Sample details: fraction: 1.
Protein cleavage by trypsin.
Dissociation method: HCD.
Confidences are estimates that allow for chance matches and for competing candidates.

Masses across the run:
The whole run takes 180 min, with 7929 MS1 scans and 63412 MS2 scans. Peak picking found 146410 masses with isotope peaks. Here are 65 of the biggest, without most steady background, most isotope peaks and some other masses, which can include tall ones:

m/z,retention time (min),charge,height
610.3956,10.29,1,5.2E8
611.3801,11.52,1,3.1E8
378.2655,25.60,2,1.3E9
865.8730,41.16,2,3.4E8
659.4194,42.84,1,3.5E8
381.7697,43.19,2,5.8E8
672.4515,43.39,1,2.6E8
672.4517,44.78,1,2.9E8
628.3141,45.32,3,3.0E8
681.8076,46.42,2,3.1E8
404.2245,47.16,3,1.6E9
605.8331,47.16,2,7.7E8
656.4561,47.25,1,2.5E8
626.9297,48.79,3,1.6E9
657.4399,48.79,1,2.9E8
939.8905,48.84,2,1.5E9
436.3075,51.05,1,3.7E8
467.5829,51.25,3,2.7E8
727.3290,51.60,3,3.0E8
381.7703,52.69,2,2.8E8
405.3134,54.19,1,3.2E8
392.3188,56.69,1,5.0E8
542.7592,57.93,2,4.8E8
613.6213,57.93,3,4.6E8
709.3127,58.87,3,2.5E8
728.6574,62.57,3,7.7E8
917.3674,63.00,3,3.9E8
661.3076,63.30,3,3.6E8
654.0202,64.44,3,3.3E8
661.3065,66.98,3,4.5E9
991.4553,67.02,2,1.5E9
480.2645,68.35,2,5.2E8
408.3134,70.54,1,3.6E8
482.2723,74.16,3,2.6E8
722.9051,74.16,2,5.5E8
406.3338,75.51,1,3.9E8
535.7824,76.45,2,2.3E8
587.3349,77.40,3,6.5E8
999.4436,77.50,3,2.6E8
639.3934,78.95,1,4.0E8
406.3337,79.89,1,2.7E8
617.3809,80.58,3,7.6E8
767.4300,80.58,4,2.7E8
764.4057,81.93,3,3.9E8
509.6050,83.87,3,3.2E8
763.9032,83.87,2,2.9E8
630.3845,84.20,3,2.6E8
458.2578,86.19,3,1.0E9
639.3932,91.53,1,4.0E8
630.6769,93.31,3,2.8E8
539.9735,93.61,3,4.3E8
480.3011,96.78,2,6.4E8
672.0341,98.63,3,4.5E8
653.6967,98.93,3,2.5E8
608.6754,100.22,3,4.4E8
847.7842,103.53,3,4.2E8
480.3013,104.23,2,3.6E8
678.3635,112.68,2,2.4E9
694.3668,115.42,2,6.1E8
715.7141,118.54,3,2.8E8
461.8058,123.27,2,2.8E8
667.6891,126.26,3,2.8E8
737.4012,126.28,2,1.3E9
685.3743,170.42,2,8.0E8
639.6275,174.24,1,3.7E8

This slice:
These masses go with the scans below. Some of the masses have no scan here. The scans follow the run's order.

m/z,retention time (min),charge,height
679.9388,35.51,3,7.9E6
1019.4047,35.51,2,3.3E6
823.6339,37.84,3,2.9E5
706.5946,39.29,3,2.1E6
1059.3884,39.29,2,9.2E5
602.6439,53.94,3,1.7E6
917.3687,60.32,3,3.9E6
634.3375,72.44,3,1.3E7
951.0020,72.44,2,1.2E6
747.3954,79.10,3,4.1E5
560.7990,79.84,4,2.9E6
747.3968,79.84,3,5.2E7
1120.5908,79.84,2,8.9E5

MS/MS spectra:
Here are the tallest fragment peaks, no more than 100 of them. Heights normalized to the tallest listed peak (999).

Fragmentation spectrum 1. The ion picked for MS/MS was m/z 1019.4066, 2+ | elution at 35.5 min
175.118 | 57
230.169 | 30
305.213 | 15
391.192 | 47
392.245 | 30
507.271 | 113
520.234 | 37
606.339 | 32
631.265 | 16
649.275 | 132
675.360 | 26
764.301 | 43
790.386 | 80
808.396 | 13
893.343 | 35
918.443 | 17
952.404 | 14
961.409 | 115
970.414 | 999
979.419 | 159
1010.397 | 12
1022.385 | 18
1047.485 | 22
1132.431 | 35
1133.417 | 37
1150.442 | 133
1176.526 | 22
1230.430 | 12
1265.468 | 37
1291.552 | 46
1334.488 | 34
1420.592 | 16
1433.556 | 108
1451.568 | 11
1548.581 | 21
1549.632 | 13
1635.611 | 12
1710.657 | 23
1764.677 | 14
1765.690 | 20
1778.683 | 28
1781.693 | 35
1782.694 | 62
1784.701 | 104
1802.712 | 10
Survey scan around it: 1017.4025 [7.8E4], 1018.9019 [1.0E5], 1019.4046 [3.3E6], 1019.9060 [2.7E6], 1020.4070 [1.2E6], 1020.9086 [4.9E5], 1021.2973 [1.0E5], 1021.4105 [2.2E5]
Peaks accounted for: 175.118 (y1), 391.192 (y3), 520.234 (y4), 649.275 (y5), 764.301 (y6), 893.343 (y7), 1022.385 (y8), 1150.442 (y9), 1265.468 (y10), 392.245 (b1), 507.271 (b2), 606.339 (b3), 631.265 (y5-H2O), 1132.431 (y9-H2O), 1133.417 (y9-NH3), 1334.488 (y11-H3PO4), 1433.556 (y12-H3PO4), 1548.581 (y13-H3PO4), 675.360 (b4-H3PO4), 790.386 (b5-H3PO4), 918.443 (b6-H3PO4), 1047.485 (b7-H3PO4), 1176.526 (b8-H3PO4), 1291.552 (b9-H3PO4), 1420.592 (b10-H3PO4), 1549.632 (b11-H3PO4), 970.414 (precursor-H3PO4²⁺), 1010.397 (precursor-H2O²⁺), 305.213 (whole tag)
Suggested sequence: [+304.2071]-SDVS[+79.9663]DQEEDEESER
Chance of being right: 0.99
Alternative assignments: none in contention

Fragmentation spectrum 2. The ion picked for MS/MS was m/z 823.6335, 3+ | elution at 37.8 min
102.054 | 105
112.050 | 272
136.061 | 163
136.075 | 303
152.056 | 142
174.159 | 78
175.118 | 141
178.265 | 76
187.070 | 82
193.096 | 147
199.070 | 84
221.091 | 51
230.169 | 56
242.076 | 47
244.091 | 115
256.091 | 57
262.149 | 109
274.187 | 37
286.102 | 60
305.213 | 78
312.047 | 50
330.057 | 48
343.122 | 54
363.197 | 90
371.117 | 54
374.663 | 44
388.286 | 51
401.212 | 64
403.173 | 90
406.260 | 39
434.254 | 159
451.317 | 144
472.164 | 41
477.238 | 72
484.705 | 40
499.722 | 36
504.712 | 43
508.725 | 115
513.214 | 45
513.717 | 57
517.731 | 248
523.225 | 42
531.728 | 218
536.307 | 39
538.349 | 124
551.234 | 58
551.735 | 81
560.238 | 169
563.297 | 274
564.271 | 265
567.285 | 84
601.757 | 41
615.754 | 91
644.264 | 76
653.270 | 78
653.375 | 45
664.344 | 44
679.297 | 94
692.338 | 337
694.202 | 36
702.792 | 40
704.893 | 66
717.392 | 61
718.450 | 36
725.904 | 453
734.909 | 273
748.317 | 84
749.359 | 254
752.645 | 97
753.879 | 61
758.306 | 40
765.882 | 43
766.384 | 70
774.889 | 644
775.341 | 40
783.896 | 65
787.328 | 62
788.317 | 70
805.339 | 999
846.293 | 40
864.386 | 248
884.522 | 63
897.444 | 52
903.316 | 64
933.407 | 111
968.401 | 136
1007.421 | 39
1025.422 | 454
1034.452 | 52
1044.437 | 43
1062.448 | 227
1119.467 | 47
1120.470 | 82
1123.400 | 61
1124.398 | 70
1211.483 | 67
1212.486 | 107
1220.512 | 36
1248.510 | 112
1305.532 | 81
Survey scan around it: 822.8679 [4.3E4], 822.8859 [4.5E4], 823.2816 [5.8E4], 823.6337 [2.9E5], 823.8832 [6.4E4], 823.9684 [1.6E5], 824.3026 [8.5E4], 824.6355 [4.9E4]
Peaks accounted for: 175.118 (y1), 262.149 (y2), 363.197 (y3), 477.238 (y4), 564.271 (y5), 679.297 (y6), 846.293 (y7), 903.316 (y8), 1123.400 (y10), 434.254 (b1), 563.297 (b2), 692.338 (b3), 749.359 (b4), 864.386 (b5), 748.317 (y7-H3PO4), 374.663 (y7-H3PO4²⁺), 805.339 (y8-H3PO4), 403.173 (y8-H3PO4²⁺), 968.401 (y9-H3PO4), 484.705 (y9-H3PO4²⁺), 1025.422 (y10-H3PO4), 513.214 (y10-H3PO4²⁺), 1211.483 (y12-H3PO4), 933.407 (b6-H3PO4), 1062.448 (b7-H3PO4), 1119.467 (b8-H3PO4), 1248.510 (b9-H3PO4), 1305.532 (b10-H3PO4), 406.260 (a1), 664.344 (a3), 187.070 (internal EG), 193.096 (internal GY-CO), 221.091 (internal GY), 244.091 (internal GEG), 102.054 (immonium E), 136.075 (immonium Y), 305.213 (whole tag), 513.717 (y10-H3PO4²⁺ isotope), 1124.398 (y10 isotope)
Suggested sequence: [+304.2071]-EEEGDS[+79.9663]EGEGYGS[+79.9663]DSNTSR
Chance of being right: 0.98
Alternative assignments: none in contention

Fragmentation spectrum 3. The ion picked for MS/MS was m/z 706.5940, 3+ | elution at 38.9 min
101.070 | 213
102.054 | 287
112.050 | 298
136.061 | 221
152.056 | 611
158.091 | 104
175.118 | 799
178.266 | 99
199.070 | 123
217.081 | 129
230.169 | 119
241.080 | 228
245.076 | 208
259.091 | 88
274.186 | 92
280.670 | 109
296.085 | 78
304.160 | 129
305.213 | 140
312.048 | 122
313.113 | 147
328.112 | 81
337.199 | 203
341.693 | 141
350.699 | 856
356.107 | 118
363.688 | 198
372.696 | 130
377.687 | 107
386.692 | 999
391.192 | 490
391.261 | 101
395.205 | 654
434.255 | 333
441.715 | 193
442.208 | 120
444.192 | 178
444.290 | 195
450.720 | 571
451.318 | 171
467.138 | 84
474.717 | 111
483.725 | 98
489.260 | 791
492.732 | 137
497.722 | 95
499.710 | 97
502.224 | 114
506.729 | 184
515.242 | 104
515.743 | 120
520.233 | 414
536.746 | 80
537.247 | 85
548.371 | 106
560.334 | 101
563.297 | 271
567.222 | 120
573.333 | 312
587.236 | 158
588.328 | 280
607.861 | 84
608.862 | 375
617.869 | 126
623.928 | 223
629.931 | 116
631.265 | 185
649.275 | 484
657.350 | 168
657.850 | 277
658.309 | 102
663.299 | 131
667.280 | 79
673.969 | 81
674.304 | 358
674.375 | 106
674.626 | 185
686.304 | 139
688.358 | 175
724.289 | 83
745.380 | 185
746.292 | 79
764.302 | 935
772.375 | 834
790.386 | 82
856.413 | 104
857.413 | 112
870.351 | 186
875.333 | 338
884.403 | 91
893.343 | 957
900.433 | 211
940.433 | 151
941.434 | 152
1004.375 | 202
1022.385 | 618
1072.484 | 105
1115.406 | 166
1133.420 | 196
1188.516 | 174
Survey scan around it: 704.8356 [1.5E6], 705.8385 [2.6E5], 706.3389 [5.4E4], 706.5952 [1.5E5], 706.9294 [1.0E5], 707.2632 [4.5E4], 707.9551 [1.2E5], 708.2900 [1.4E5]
Against scan 1, this peptide measures about 79.96 Da heavier. Shared peaks include scan 1's y1, y3, y4, y5, y6, y7 and y8. Moved by the same mass: that scan's b2 to 587.236, b3 to 686.304.
Peaks accounted for: 175.118 (y1), 304.160 (y2), 391.192 (y3), 520.233 (y4), 649.275 (y5), 764.302 (y6), 893.343 (y7), 1022.385 (y8), 587.236 (b2), 686.304 (b3), 158.091 (y1-NH3), 502.224 (y4-H2O), 631.265 (y5-H2O), 746.292 (y6-H2O), 875.333 (y7-H2O), 1004.375 (y8-H2O), 1133.420 (y9-NH3), 489.260 (b2-H3PO4), 588.328 (b3-H3PO4), 870.351 (b5-H3PO4), 658.309 (a3), 101.070 (immonium Q), 102.054 (immonium E), 305.213 (whole tag)
Suggested sequence: [+304.2071]-S[+79.9663]DVS[+79.9663]DQEEDEESER
Chance of being right: 0.98
Alternative assignments: none in contention

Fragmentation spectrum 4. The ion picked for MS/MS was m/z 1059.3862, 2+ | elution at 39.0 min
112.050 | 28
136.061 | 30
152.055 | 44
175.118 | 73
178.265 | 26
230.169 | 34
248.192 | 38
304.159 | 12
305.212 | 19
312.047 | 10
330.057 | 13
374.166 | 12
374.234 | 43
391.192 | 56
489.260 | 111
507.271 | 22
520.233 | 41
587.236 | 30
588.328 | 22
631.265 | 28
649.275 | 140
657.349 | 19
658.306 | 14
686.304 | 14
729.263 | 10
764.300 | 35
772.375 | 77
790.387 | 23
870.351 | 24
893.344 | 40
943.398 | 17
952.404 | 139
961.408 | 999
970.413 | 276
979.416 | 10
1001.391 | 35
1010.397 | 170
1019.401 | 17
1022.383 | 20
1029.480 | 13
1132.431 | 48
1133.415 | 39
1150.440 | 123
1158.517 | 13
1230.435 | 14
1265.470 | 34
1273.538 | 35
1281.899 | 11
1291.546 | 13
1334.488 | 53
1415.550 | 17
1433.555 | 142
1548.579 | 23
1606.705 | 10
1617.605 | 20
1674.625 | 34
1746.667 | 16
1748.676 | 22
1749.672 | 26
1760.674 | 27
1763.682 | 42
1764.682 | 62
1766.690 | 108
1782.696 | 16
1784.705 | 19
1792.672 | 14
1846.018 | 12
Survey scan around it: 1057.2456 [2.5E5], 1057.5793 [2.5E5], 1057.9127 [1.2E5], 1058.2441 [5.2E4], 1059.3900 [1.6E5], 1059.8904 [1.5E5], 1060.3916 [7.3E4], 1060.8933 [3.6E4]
Same neutral mass as scan 3, in a different charge state and at about the same time. The peaks in common include scan 3's y1, y2, y3, y4, y5, y6, y7 and y8.
Peaks accounted for: 175.118 (y1), 304.159 (y2), 391.192 (y3), 520.233 (y4), 649.275 (y5), 764.300 (y6), 893.344 (y7), 1022.383 (y8), 1150.440 (y9), 1265.470 (y10), 587.236 (b2), 686.304 (b3), 374.166 (y3-NH3), 631.265 (y5-H2O), 1132.431 (y9-H2O), 1133.415 (y9-NH3), 1334.488 (y11-H3PO4), 1433.555 (y12-H3PO4), 1548.579 (y13-H3PO4), 489.260 (b2-H3PO4), 588.328 (b3-H3PO4), 870.351 (b5-H3PO4), 658.306 (a3), 1010.397 (precursor-H3PO4²⁺), 305.212 (whole tag)
Suggested sequence: [+304.2071]-S[+79.9663]DVS[+79.9663]DQEEDEESER
Chance of being right: 0.99
Alternative assignments: none in contention

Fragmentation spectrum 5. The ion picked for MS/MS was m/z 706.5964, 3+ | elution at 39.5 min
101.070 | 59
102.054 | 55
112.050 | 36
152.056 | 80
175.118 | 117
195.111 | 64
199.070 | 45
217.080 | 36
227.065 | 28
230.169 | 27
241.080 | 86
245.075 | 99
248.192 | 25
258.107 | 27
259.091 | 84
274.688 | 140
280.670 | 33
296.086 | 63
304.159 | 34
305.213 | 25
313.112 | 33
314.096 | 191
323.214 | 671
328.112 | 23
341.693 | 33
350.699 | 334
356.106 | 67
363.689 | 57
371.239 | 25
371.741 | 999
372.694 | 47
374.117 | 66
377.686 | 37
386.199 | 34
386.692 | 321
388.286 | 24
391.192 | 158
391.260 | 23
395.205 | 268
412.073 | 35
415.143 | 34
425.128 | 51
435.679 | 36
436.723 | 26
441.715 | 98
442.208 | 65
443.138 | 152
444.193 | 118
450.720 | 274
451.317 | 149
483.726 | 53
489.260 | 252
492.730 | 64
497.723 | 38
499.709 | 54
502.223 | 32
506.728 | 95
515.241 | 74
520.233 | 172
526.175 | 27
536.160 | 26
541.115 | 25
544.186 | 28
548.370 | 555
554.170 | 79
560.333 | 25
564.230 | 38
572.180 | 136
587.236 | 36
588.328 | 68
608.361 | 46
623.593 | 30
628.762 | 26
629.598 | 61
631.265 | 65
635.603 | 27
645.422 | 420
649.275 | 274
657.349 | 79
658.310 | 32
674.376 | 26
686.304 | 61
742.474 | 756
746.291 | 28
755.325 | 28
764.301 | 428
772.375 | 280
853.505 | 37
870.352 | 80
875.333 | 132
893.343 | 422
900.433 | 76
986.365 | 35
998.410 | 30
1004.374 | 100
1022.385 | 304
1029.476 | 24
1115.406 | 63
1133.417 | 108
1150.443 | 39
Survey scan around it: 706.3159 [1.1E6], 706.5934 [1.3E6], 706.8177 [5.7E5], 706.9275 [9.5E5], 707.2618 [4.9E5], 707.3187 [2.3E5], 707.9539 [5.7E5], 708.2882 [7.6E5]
The same precursor as scan 3. Shared peaks include that scan's y1, y2, y3, y4, y5, y6, y7 and y8.
Peaks accounted for: 175.118 (y1), 304.159 (y2), 391.192 (y3), 520.233 (y4), 649.275 (y5), 764.301 (y6), 893.343 (y7), 1022.385 (y8), 1150.443 (y9), 587.236 (b2), 686.304 (b3), 502.223 (y4-H2O), 631.265 (y5-H2O), 746.291 (y6-H2O), 875.333 (y7-H2O), 1004.374 (y8-H2O), 1133.417 (y9-NH3), 489.260 (b2-H3PO4), 588.328 (b3-H3PO4), 755.325 (b4-H3PO4), 870.352 (b5-H3PO4), 998.410 (b6-H3PO4), 658.310 (a3), 356.106 (internal EED-H2O), 374.117 (internal EED), 101.070 (immonium Q), 102.054 (immonium E), 305.213 (whole tag)
Suggested sequence: [+304.2071]-S[+79.9663]DVS[+79.9663]DQEEDEESER
Chance of being right: 0.98
Alternative assignments: none in contention

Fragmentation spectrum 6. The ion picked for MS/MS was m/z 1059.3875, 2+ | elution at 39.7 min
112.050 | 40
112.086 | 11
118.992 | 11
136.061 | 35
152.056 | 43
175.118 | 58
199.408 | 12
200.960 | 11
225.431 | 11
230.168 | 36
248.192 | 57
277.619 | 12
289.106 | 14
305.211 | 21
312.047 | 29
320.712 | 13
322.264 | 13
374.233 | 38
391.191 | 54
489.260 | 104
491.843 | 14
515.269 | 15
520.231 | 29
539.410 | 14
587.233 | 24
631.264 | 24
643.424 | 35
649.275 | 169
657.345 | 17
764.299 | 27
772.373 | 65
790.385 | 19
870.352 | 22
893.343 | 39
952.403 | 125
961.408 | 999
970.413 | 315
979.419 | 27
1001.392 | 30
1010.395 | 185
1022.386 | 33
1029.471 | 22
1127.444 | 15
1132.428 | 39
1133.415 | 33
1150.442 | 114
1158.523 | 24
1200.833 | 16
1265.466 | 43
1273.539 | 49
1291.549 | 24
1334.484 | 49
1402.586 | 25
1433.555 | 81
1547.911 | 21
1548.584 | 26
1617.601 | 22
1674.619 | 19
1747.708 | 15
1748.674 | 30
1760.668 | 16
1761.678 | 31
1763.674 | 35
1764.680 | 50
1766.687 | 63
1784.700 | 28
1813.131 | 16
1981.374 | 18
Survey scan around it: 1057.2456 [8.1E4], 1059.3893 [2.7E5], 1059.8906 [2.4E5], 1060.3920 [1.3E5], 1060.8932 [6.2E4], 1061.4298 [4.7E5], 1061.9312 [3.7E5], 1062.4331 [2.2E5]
Same neutral mass as scan 3, at another charge. Shared peaks include scan 3's b2, y1, y3, y4, y5, y6, y7 and y8.
Peaks accounted for: 175.118 (y1), 391.191 (y3), 520.231 (y4), 649.275 (y5), 764.299 (y6), 893.343 (y7), 1022.386 (y8), 1150.442 (y9), 1265.466 (y10), 587.233 (b2), 631.264 (y5-H2O), 1132.428 (y9-H2O), 1133.415 (y9-NH3), 1334.484 (y11-H3PO4), 1433.555 (y12-H3PO4), 1548.584 (y13-H3PO4), 489.260 (b2-H3PO4), 870.352 (b5-H3PO4), 1127.444 (b7-H3PO4), 1010.395 (precursor-H3PO4²⁺), 112.086 (immonium R-NH3), 305.211 (whole tag)
Suggested sequence: [+304.2071]-S[+79.9663]DVS[+79.9663]DQEEDEESER
Chance of being right: 0.99
Alternative assignments: none in contention

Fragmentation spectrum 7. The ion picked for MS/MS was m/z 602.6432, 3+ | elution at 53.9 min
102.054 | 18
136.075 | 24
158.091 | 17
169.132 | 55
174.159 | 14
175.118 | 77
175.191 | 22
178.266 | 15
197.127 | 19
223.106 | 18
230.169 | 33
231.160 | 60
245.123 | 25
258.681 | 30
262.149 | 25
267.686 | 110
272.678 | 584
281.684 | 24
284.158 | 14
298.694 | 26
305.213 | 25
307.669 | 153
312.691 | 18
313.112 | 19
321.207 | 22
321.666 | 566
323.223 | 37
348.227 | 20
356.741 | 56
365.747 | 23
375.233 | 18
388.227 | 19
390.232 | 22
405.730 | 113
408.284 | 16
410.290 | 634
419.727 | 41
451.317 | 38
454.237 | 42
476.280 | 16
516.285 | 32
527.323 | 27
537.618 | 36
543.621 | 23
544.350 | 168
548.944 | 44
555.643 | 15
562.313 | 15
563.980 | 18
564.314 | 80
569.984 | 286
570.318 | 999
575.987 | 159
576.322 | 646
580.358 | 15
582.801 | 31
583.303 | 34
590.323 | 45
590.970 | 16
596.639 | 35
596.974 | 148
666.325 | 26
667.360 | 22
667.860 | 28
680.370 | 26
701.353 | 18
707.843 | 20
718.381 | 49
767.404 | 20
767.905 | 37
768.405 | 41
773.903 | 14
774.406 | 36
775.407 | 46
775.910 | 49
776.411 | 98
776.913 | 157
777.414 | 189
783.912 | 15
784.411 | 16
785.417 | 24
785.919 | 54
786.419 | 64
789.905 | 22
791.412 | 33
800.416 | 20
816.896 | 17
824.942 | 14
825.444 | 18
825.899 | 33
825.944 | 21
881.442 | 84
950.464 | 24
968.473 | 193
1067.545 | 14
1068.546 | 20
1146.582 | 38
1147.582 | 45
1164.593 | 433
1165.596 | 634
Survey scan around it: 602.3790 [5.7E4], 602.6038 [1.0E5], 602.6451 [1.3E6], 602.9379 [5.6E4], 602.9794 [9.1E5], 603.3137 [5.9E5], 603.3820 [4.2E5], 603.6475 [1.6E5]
Peaks accounted for: 175.118 (y1), 262.149 (y2), 375.233 (y3), 476.280 (y4), 590.323 (y5), 718.381 (y6), 881.442 (y7), 968.473 (y8), 1067.545 (y9), 1164.593 (y10), 582.801 (y10²⁺), 231.160 (b1²⁺), 321.666 (b2²⁺), 419.727 (b4²⁺), 158.091 (y1-NH3), 245.123 (y2-NH3), 701.353 (y6-NH3), 950.464 (y8-H2O), 1146.582 (y10-H2O), 544.350 (b2-H3PO4), 272.678 (b2-H3PO4²⁺), 321.207 (b3-H3PO4²⁺), 454.237 (b5-H2O²⁺), 667.360 (b9-H3PO4²⁺), 569.984 (precursor-H3PO4³⁺), 596.639 (precursor-H2O³⁺), 284.158 (internal PVS), 136.075 (immonium Y), 305.213 (whole tag), 583.303 (y10²⁺ isotope), 667.860 (b9-H3PO4²⁺ isotope), 1147.582 (y10-H2O isotope)
Suggested sequence: [+304.2071]-RT[+79.9663]PVSYQNTISR
Chance of being right: 0.99
Alternative assignments: none in contention

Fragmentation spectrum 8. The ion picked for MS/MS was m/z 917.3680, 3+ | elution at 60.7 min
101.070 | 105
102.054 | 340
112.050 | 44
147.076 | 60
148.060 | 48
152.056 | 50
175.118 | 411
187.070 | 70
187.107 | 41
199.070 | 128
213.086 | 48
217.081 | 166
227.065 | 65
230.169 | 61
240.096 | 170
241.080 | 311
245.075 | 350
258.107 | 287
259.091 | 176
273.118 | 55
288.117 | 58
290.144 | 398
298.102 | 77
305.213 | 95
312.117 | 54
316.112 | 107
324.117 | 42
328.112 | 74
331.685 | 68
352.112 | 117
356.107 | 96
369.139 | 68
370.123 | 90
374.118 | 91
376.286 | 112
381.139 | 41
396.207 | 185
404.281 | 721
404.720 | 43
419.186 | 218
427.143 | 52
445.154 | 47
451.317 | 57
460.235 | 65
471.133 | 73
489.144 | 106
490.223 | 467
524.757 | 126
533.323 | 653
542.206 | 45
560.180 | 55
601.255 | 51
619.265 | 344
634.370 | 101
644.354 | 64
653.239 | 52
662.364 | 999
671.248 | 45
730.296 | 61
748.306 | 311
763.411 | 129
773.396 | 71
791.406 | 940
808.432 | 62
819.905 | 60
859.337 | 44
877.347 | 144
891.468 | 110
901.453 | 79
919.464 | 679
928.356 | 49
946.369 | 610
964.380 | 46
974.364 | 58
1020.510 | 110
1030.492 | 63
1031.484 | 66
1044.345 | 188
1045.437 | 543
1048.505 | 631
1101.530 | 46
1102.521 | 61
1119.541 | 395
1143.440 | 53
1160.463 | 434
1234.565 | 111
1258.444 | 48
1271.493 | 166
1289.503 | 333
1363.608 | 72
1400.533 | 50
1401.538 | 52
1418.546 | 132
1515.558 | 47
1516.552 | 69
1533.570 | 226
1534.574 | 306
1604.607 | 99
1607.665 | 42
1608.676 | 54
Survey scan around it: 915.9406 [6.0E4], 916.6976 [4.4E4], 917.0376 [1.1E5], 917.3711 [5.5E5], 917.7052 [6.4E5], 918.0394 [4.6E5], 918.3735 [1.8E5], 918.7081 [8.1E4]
Peaks accounted for: 175.118 (y1), 290.144 (y2), 419.186 (y3), 490.223 (y4), 619.265 (y5), 748.306 (y6), 877.347 (y7), 1044.345 (y8), 1258.444 (y10), 404.281 (b1), 533.323 (b2), 662.364 (b3), 791.406 (b4), 919.464 (b5), 1048.505 (b6), 1119.541 (b7), 1234.565 (b8), 1363.608 (b9), 1607.665 (b11), 273.118 (y2-NH3), 601.255 (y5-H2O), 730.296 (y6-H2O), 859.337 (y7-H2O), 946.369 (y8-H3PO4), 1045.437 (y9-H3PO4), 1160.463 (y10-H3PO4), 1289.503 (y11-H3PO4), 1418.546 (y12-H3PO4), 1533.570 (y13-H3PO4), 1604.607 (y14-H3PO4), 644.354 (b3-H2O), 773.396 (b4-H2O), 901.453 (b5-H2O), 1030.492 (b6-H2O), 1031.484 (b6-NH3), 1101.530 (b7-H2O), 1102.521 (b7-NH3), 376.286 (a1), 634.370 (a3), 763.411 (a4), 891.468 (a5), 1020.510 (a6), 187.070 (internal AD), 217.081 (internal DE-CO), 227.065 (internal DE-H2O), 240.096 (internal EQ-H2O), 241.080 (internal EE-H2O), 245.075 (internal DE), 258.107 (internal EQ), 259.091 (internal EE), 298.102 (internal EAD-H2O), 316.112 (internal EAD), 356.107 (internal DEE-H2O), 374.118 (internal DEE), 445.154 (internal EADE), 489.144 (internal DEED), 101.070 (immonium Q), 102.054 (immonium E), 305.213 (whole tag), 1534.574 (y13-H3PO4 isotope), 1608.676 (b11 isotope)
Suggested sequence: [+304.2071]-VEEEQEADEEDVS[+79.9663]EEEAEDR
Chance of being right: 0.99
Alternative assignments: none in contention

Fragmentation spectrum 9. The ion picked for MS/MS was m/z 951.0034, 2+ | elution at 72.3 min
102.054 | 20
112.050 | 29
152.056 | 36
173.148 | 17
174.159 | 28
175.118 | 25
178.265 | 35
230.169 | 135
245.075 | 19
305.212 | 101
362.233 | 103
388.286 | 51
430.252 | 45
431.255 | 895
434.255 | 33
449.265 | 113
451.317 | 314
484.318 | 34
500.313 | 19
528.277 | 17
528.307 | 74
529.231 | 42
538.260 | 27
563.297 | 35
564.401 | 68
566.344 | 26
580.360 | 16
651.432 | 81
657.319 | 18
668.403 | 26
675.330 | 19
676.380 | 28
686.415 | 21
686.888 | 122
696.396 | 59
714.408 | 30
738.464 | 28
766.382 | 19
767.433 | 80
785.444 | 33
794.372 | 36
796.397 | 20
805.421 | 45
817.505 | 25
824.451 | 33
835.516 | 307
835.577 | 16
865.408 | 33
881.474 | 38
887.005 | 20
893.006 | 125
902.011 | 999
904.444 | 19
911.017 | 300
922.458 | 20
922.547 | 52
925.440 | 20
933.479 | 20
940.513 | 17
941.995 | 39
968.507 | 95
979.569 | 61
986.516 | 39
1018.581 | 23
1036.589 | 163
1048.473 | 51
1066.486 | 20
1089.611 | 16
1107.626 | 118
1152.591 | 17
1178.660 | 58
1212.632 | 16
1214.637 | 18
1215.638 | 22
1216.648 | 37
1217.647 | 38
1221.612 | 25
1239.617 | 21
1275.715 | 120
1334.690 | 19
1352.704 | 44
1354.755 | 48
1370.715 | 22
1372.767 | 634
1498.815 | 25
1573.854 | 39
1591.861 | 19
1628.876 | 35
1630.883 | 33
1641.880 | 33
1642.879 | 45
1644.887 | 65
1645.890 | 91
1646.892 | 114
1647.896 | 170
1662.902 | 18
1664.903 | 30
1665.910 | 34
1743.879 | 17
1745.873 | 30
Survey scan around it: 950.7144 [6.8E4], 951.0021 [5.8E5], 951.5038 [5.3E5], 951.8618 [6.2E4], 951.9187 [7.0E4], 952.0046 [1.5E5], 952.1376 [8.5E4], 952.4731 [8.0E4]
Peaks accounted for: 451.317 (y1), 564.401 (y2), 651.432 (y3), 738.464 (y4), 835.516 (y5), 922.547 (y6), 979.569 (y7), 1036.589 (y8), 1107.626 (y9), 1178.660 (y10), 1275.715 (y11), 1372.767 (y12), 686.888 (y12²⁺), 362.233 (b1), 529.231 (b2), 794.372 (b5), 865.408 (b6), 1066.486 (b9), 817.505 (y5-H2O), 1018.581 (y8-H2O), 1089.611 (y9-H2O), 1354.755 (y12-H2O), 431.255 (b2-H3PO4), 528.307 (b3-H3PO4), 696.396 (b5-H3PO4), 767.433 (b6-H3PO4), 824.451 (b7-H3PO4), 881.474 (b8-H3PO4), 968.507 (b9-H3PO4), 1048.473 (b9-H2O), 1152.591 (b11-H3PO4), 1239.617 (b12-H3PO4), 1352.704 (b13-H3PO4), 766.382 (a5), 902.011 (precursor-H3PO4²⁺), 941.995 (precursor-H2O²⁺), 305.212 (whole tag)
Suggested sequence: [+304.2071]-GS[+79.9663]PPAAGGSPSSLK[+304.2071]
Chance of being right: 0.99
Alternative assignments: none in contention

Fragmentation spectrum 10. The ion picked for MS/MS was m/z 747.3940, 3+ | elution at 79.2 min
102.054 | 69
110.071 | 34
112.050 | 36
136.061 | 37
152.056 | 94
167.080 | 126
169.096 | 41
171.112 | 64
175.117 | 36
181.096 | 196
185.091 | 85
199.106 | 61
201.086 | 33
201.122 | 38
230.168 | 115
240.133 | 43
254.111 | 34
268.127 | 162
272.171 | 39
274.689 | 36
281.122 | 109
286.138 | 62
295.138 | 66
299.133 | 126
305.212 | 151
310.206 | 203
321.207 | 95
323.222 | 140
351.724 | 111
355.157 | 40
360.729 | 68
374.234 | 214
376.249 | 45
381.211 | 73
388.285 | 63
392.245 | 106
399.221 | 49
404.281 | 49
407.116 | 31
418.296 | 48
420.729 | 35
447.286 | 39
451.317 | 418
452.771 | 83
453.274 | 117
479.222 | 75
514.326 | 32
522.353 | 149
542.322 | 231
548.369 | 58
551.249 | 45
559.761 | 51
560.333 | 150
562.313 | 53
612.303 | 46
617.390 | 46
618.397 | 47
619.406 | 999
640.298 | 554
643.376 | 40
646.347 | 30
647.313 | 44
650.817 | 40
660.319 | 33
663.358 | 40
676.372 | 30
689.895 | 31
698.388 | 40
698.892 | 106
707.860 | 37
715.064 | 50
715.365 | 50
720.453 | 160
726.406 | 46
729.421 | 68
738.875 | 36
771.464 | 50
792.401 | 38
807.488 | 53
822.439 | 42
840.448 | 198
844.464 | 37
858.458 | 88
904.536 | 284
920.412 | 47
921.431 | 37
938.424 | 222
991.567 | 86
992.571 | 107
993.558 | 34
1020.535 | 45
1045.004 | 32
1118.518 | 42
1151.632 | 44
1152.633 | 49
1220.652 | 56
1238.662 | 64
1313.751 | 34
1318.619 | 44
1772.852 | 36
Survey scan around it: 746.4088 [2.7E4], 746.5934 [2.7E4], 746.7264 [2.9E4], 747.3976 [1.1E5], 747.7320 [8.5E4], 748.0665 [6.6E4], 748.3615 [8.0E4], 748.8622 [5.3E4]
Peaks accounted for: 451.317 (y1), 522.353 (y2), 619.406 (y3), 310.206 (y3²⁺), 720.453 (y4), 360.729 (y4²⁺), 807.488 (y5), 904.536 (y6), 452.771 (y6²⁺), 991.567 (y7), 640.298 (b3), 938.424 (b6), 351.724 (y4-H2O²⁺), 551.249 (b2-H2O), 542.322 (b3-H3PO4), 726.406 (b5-H3PO4), 840.448 (b6-H3PO4), 920.412 (b6-H2O), 1118.518 (b8-H2O), 1151.632 (b9-H3PO4), 1238.662 (b10-H3PO4), 1318.619 (b10-H2O), 612.303 (a3), 167.080 (internal PS-H2O), 169.096 (internal PA), 171.112 (internal PT-CO), 181.096 (internal PT-H2O), 185.091 (internal PS), 199.106 (internal PT), 201.122 (internal LS), 268.127 (internal PST-H2O), 281.122 (internal PSN-H2O), 286.138 (internal PST), 299.133 (internal PSN), 399.221 (internal PTLS), 305.212 (whole tag), 992.571 (y7 isotope), 1152.633 (b9-H3PO4 isotope)
Suggested sequence: [+304.2071]-S[+79.9663]PAPSNPTLSPSTPAK[+304.2071]
Chance of being right: 0.80
Alternative assignments: [+304.2071]-SPAPS[+79.9663]NPTLSPSTPAK[+304.2071] (confidence 0.15)
The doubt is over which residue is modified.

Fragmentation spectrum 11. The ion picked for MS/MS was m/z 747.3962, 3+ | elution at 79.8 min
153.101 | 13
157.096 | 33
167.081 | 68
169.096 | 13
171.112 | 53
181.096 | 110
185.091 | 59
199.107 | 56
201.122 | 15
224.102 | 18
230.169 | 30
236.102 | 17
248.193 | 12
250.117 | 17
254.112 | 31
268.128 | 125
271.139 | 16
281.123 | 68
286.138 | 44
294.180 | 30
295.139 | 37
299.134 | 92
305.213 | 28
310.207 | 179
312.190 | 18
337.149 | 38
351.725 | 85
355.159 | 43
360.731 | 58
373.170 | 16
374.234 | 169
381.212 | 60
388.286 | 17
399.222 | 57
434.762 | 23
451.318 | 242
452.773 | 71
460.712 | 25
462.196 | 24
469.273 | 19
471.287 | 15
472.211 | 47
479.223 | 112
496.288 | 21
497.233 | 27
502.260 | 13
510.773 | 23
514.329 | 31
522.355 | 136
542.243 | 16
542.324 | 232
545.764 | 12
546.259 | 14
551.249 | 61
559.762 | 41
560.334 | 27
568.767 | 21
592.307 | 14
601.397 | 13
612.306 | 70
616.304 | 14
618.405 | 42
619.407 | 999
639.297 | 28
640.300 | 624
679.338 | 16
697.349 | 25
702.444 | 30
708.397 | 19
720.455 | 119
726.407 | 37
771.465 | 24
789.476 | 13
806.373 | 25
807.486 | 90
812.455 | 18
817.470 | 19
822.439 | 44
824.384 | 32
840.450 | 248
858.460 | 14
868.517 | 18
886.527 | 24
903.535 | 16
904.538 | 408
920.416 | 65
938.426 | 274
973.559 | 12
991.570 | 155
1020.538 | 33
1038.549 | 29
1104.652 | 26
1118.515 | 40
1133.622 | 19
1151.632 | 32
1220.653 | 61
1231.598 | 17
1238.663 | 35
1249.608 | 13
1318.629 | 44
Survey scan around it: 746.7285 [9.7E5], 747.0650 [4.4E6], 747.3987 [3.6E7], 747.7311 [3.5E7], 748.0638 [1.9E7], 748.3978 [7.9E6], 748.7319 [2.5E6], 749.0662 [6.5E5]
Peaks accounted for: 451.318 (y1), 522.355 (y2), 619.407 (y3), 310.207 (y3²⁺), 720.455 (y4), 360.731 (y4²⁺), 807.486 (y5), 904.538 (y6), 452.773 (y6²⁺), 991.570 (y7), 496.288 (y7²⁺), 1104.652 (y8), 472.211 (b1), 640.300 (b3), 824.384 (b5), 938.426 (b6), 1249.608 (b9), 601.397 (y3-H2O), 702.444 (y4-H2O), 351.725 (y4-H2O²⁺), 789.476 (y5-H2O), 886.527 (y6-H2O), 973.559 (y7-H2O), 471.287 (b2-H3PO4), 551.249 (b2-H2O), 542.324 (b3-H3PO4), 726.407 (b5-H3PO4), 806.373 (b5-H2O), 840.450 (b6-H3PO4), 920.416 (b6-H2O), 1038.549 (b8-H3PO4), 1118.515 (b8-H2O), 1151.632 (b9-H3PO4), 1231.598 (b9-H2O), 1238.663 (b10-H3PO4), 1318.629 (b10-H2O), 612.306 (a3), 157.096 (internal PS-CO), 167.081 (internal PS-H2O), 169.096 (internal PA), 171.112 (internal PT-CO), 181.096 (internal PT-H2O), 185.091 (internal PS), 199.107 (internal PT), 201.122 (internal LS), 268.128 (internal PST-H2O), 281.123 (internal PSN-H2O), 286.138 (internal PST), 294.180 (internal PTL-H2O), 299.134 (internal PSN), 312.190 (internal PTL), 373.170 (internal SPST), 399.222 (internal PTLS), 497.233 (internal PSNPT), 305.213 (whole tag)
Suggested sequence: [+304.2071]-S[+79.9663]PAPSNPTLSPSTPAK[+304.2071]
Chance of being right: 0.99
Alternative assignments: none in contention

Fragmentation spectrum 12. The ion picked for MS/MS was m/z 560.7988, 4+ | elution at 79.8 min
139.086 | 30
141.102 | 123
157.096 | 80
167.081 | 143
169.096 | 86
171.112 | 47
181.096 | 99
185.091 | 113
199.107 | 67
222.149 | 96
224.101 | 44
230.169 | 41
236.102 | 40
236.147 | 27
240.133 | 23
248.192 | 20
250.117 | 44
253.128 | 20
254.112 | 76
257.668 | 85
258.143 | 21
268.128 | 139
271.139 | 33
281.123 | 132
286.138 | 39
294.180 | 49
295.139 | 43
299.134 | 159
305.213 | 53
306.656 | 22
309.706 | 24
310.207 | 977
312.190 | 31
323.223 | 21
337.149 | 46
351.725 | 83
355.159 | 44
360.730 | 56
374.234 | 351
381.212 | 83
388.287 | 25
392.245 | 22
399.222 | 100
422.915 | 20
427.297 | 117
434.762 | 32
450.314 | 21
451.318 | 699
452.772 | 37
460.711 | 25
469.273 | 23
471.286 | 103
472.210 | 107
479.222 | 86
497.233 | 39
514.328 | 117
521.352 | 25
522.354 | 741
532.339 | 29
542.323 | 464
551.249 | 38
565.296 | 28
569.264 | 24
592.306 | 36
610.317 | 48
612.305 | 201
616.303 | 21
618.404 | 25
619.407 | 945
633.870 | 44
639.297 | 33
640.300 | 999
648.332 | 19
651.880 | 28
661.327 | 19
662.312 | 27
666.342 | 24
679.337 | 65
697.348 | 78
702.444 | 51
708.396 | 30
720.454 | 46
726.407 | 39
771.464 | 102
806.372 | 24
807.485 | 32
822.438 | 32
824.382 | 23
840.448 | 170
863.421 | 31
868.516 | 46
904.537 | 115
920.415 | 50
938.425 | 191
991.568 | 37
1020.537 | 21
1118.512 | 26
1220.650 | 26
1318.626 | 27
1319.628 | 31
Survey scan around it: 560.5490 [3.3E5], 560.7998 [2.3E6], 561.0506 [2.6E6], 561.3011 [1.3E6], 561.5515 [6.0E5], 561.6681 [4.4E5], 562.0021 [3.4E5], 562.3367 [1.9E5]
The same neutral mass as scan 11, in a different charge state and at about the same time. The peaks in common include scan 11's y3, y3²⁺, y4, y4²⁺, y5, y6, y6²⁺ and y7.
Peaks accounted for: 451.318 (y1), 522.354 (y2), 619.407 (y3), 310.207 (y3²⁺), 720.454 (y4), 360.730 (y4²⁺), 807.485 (y5), 904.537 (y6), 452.772 (y6²⁺), 991.568 (y7), 651.880 (y10²⁺), 472.210 (b1), 569.264 (b2), 640.300 (b3), 824.382 (b5), 938.425 (b6), 702.444 (y4-H2O), 351.725 (y4-H2O²⁺), 471.286 (b2-H3PO4), 551.249 (b2-H2O), 542.323 (b3-H3PO4), 726.407 (b5-H3PO4), 806.372 (b5-H2O), 840.448 (b6-H3PO4), 920.415 (b6-H2O), 1118.512 (b8-H2O), 1318.626 (b10-H2O), 612.305 (a3), 141.102 (internal PA-CO), 157.096 (internal PS-CO), 167.081 (internal PS-H2O), 169.096 (internal PA), 171.112 (internal PT-CO), 181.096 (internal PT-H2O), 185.091 (internal PS), 199.107 (internal PT), 268.128 (internal PST-H2O), 281.123 (internal PSN-H2O), 286.138 (internal PST), 294.180 (internal PTL-H2O), 299.134 (internal PSN), 312.190 (internal PTL), 399.222 (internal PTLS), 497.233 (internal PSNPT), 610.317 (internal PSNPTL), 305.213 (whole tag), 1319.628 (b10-H2O isotope)
Suggested sequence: [+304.2071]-S[+79.9663]PAPSNPTLSPSTPAK[+304.2071]
Chance of being right: 0.99
Alternative assignments: none in contention

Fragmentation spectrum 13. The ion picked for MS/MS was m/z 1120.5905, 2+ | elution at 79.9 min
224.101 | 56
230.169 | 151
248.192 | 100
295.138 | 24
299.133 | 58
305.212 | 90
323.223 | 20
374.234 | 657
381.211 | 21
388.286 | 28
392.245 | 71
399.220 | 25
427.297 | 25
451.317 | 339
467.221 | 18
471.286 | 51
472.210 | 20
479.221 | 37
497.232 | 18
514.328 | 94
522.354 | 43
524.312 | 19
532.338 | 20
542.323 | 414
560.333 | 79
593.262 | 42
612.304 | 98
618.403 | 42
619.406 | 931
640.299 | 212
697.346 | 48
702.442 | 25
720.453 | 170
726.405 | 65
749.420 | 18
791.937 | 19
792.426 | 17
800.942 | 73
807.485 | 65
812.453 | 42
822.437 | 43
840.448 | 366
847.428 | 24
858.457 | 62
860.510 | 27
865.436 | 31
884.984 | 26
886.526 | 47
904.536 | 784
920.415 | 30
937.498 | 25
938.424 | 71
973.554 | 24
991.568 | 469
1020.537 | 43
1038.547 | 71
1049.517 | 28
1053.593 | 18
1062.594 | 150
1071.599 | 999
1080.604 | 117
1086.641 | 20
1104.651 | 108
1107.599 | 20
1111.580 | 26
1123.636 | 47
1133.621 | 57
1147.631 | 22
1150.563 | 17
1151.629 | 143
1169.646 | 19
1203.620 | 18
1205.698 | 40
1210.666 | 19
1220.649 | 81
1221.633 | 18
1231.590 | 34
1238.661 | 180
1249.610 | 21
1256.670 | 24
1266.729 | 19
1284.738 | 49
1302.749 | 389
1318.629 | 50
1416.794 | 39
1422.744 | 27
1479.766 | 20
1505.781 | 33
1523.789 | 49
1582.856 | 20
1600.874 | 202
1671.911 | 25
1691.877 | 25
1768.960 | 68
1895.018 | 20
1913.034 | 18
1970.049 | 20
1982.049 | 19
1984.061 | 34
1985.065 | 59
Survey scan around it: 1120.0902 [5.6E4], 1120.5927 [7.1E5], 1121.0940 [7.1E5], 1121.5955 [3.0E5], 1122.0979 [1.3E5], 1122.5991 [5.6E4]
Same neutral mass as scan 11, in a different charge state and at about the same time. The peaks in common include that scan's y1, y2, y3, y4, y5, y6, y7 and y8.
Peaks accounted for: 451.317 (y1), 522.354 (y2), 619.406 (y3), 720.453 (y4), 807.485 (y5), 904.536 (y6), 991.568 (y7), 1104.651 (y8), 1205.698 (y9), 1302.749 (y10), 1416.794 (y11), 1600.874 (y13), 800.942 (y13²⁺), 1671.911 (y14), 1768.960 (y15), 884.984 (y15²⁺), 472.210 (b1), 640.299 (b3), 938.424 (b6), 1249.610 (b9), 702.442 (y4-H2O), 886.526 (y6-H2O), 973.554 (y7-H2O), 1086.641 (y8-H2O), 1284.738 (y10-H2O), 1582.856 (y13-H2O), 791.937 (y13-H2O²⁺), 792.426 (y13-NH3²⁺), 471.286 (b2-H3PO4), 542.323 (b3-H3PO4), 726.405 (b5-H3PO4), 840.448 (b6-H3PO4), 920.415 (b6-H2O), 937.498 (b7-H3PO4), 1038.547 (b8-H3PO4), 1151.629 (b9-H3PO4), 1231.590 (b9-H2O), 1238.661 (b10-H3PO4), 1318.629 (b10-H2O), 1422.744 (b12-H3PO4), 1523.789 (b13-H3PO4), 1691.877 (b15-H3PO4), 612.304 (a3), 1071.599 (precursor-H3PO4²⁺), 1111.580 (precursor-H2O²⁺), 299.133 (internal PSN), 399.220 (internal PTLS), 467.221 (internal PAPSN), 497.232 (internal PSNPT), 305.212 (whole tag)
Suggested sequence: [+304.2071]-S[+79.9663]PAPSNPTLSPSTPAK[+304.2071]
Chance of being right: 0.99
Alternative assignments: none in contention

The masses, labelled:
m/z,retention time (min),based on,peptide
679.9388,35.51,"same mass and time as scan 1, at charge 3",[+304.2071]-SDVS[+79.9663]DQEEDEESER
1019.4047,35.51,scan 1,[+304.2071]-SDVS[+79.9663]DQEEDEESER
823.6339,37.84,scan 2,[+304.2071]-EEEGDS[+79.9663]EGEGYGS[+79.9663]DSNTSR
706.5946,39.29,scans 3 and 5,[+304.2071]-S[+79.9663]DVS[+79.9663]DQEEDEESER
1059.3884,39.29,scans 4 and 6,[+304.2071]-S[+79.9663]DVS[+79.9663]DQEEDEESER
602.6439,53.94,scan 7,[+304.2071]-RT[+79.9663]PVSYQNTISR
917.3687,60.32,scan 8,[+304.2071]-VEEEQEADEEDVS[+79.9663]EEEAEDR
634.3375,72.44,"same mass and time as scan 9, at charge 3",[+304.2071]-GS[+79.9663]PPAAGGSPSSLK[+304.2071]
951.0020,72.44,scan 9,[+304.2071]-GS[+79.9663]PPAAGGSPSSLK[+304.2071]
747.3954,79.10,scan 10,[+304.2071]-S[+79.9663]PAPSNPTLSPSTPAK[+304.2071] (site uncertain)
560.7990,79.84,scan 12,[+304.2071]-S[+79.9663]PAPSNPTLSPSTPAK[+304.2071]
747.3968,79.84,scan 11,[+304.2071]-S[+79.9663]PAPSNPTLSPSTPAK[+304.2071]
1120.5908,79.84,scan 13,[+304.2071]-S[+79.9663]PAPSNPTLSPSTPAK[+304.2071]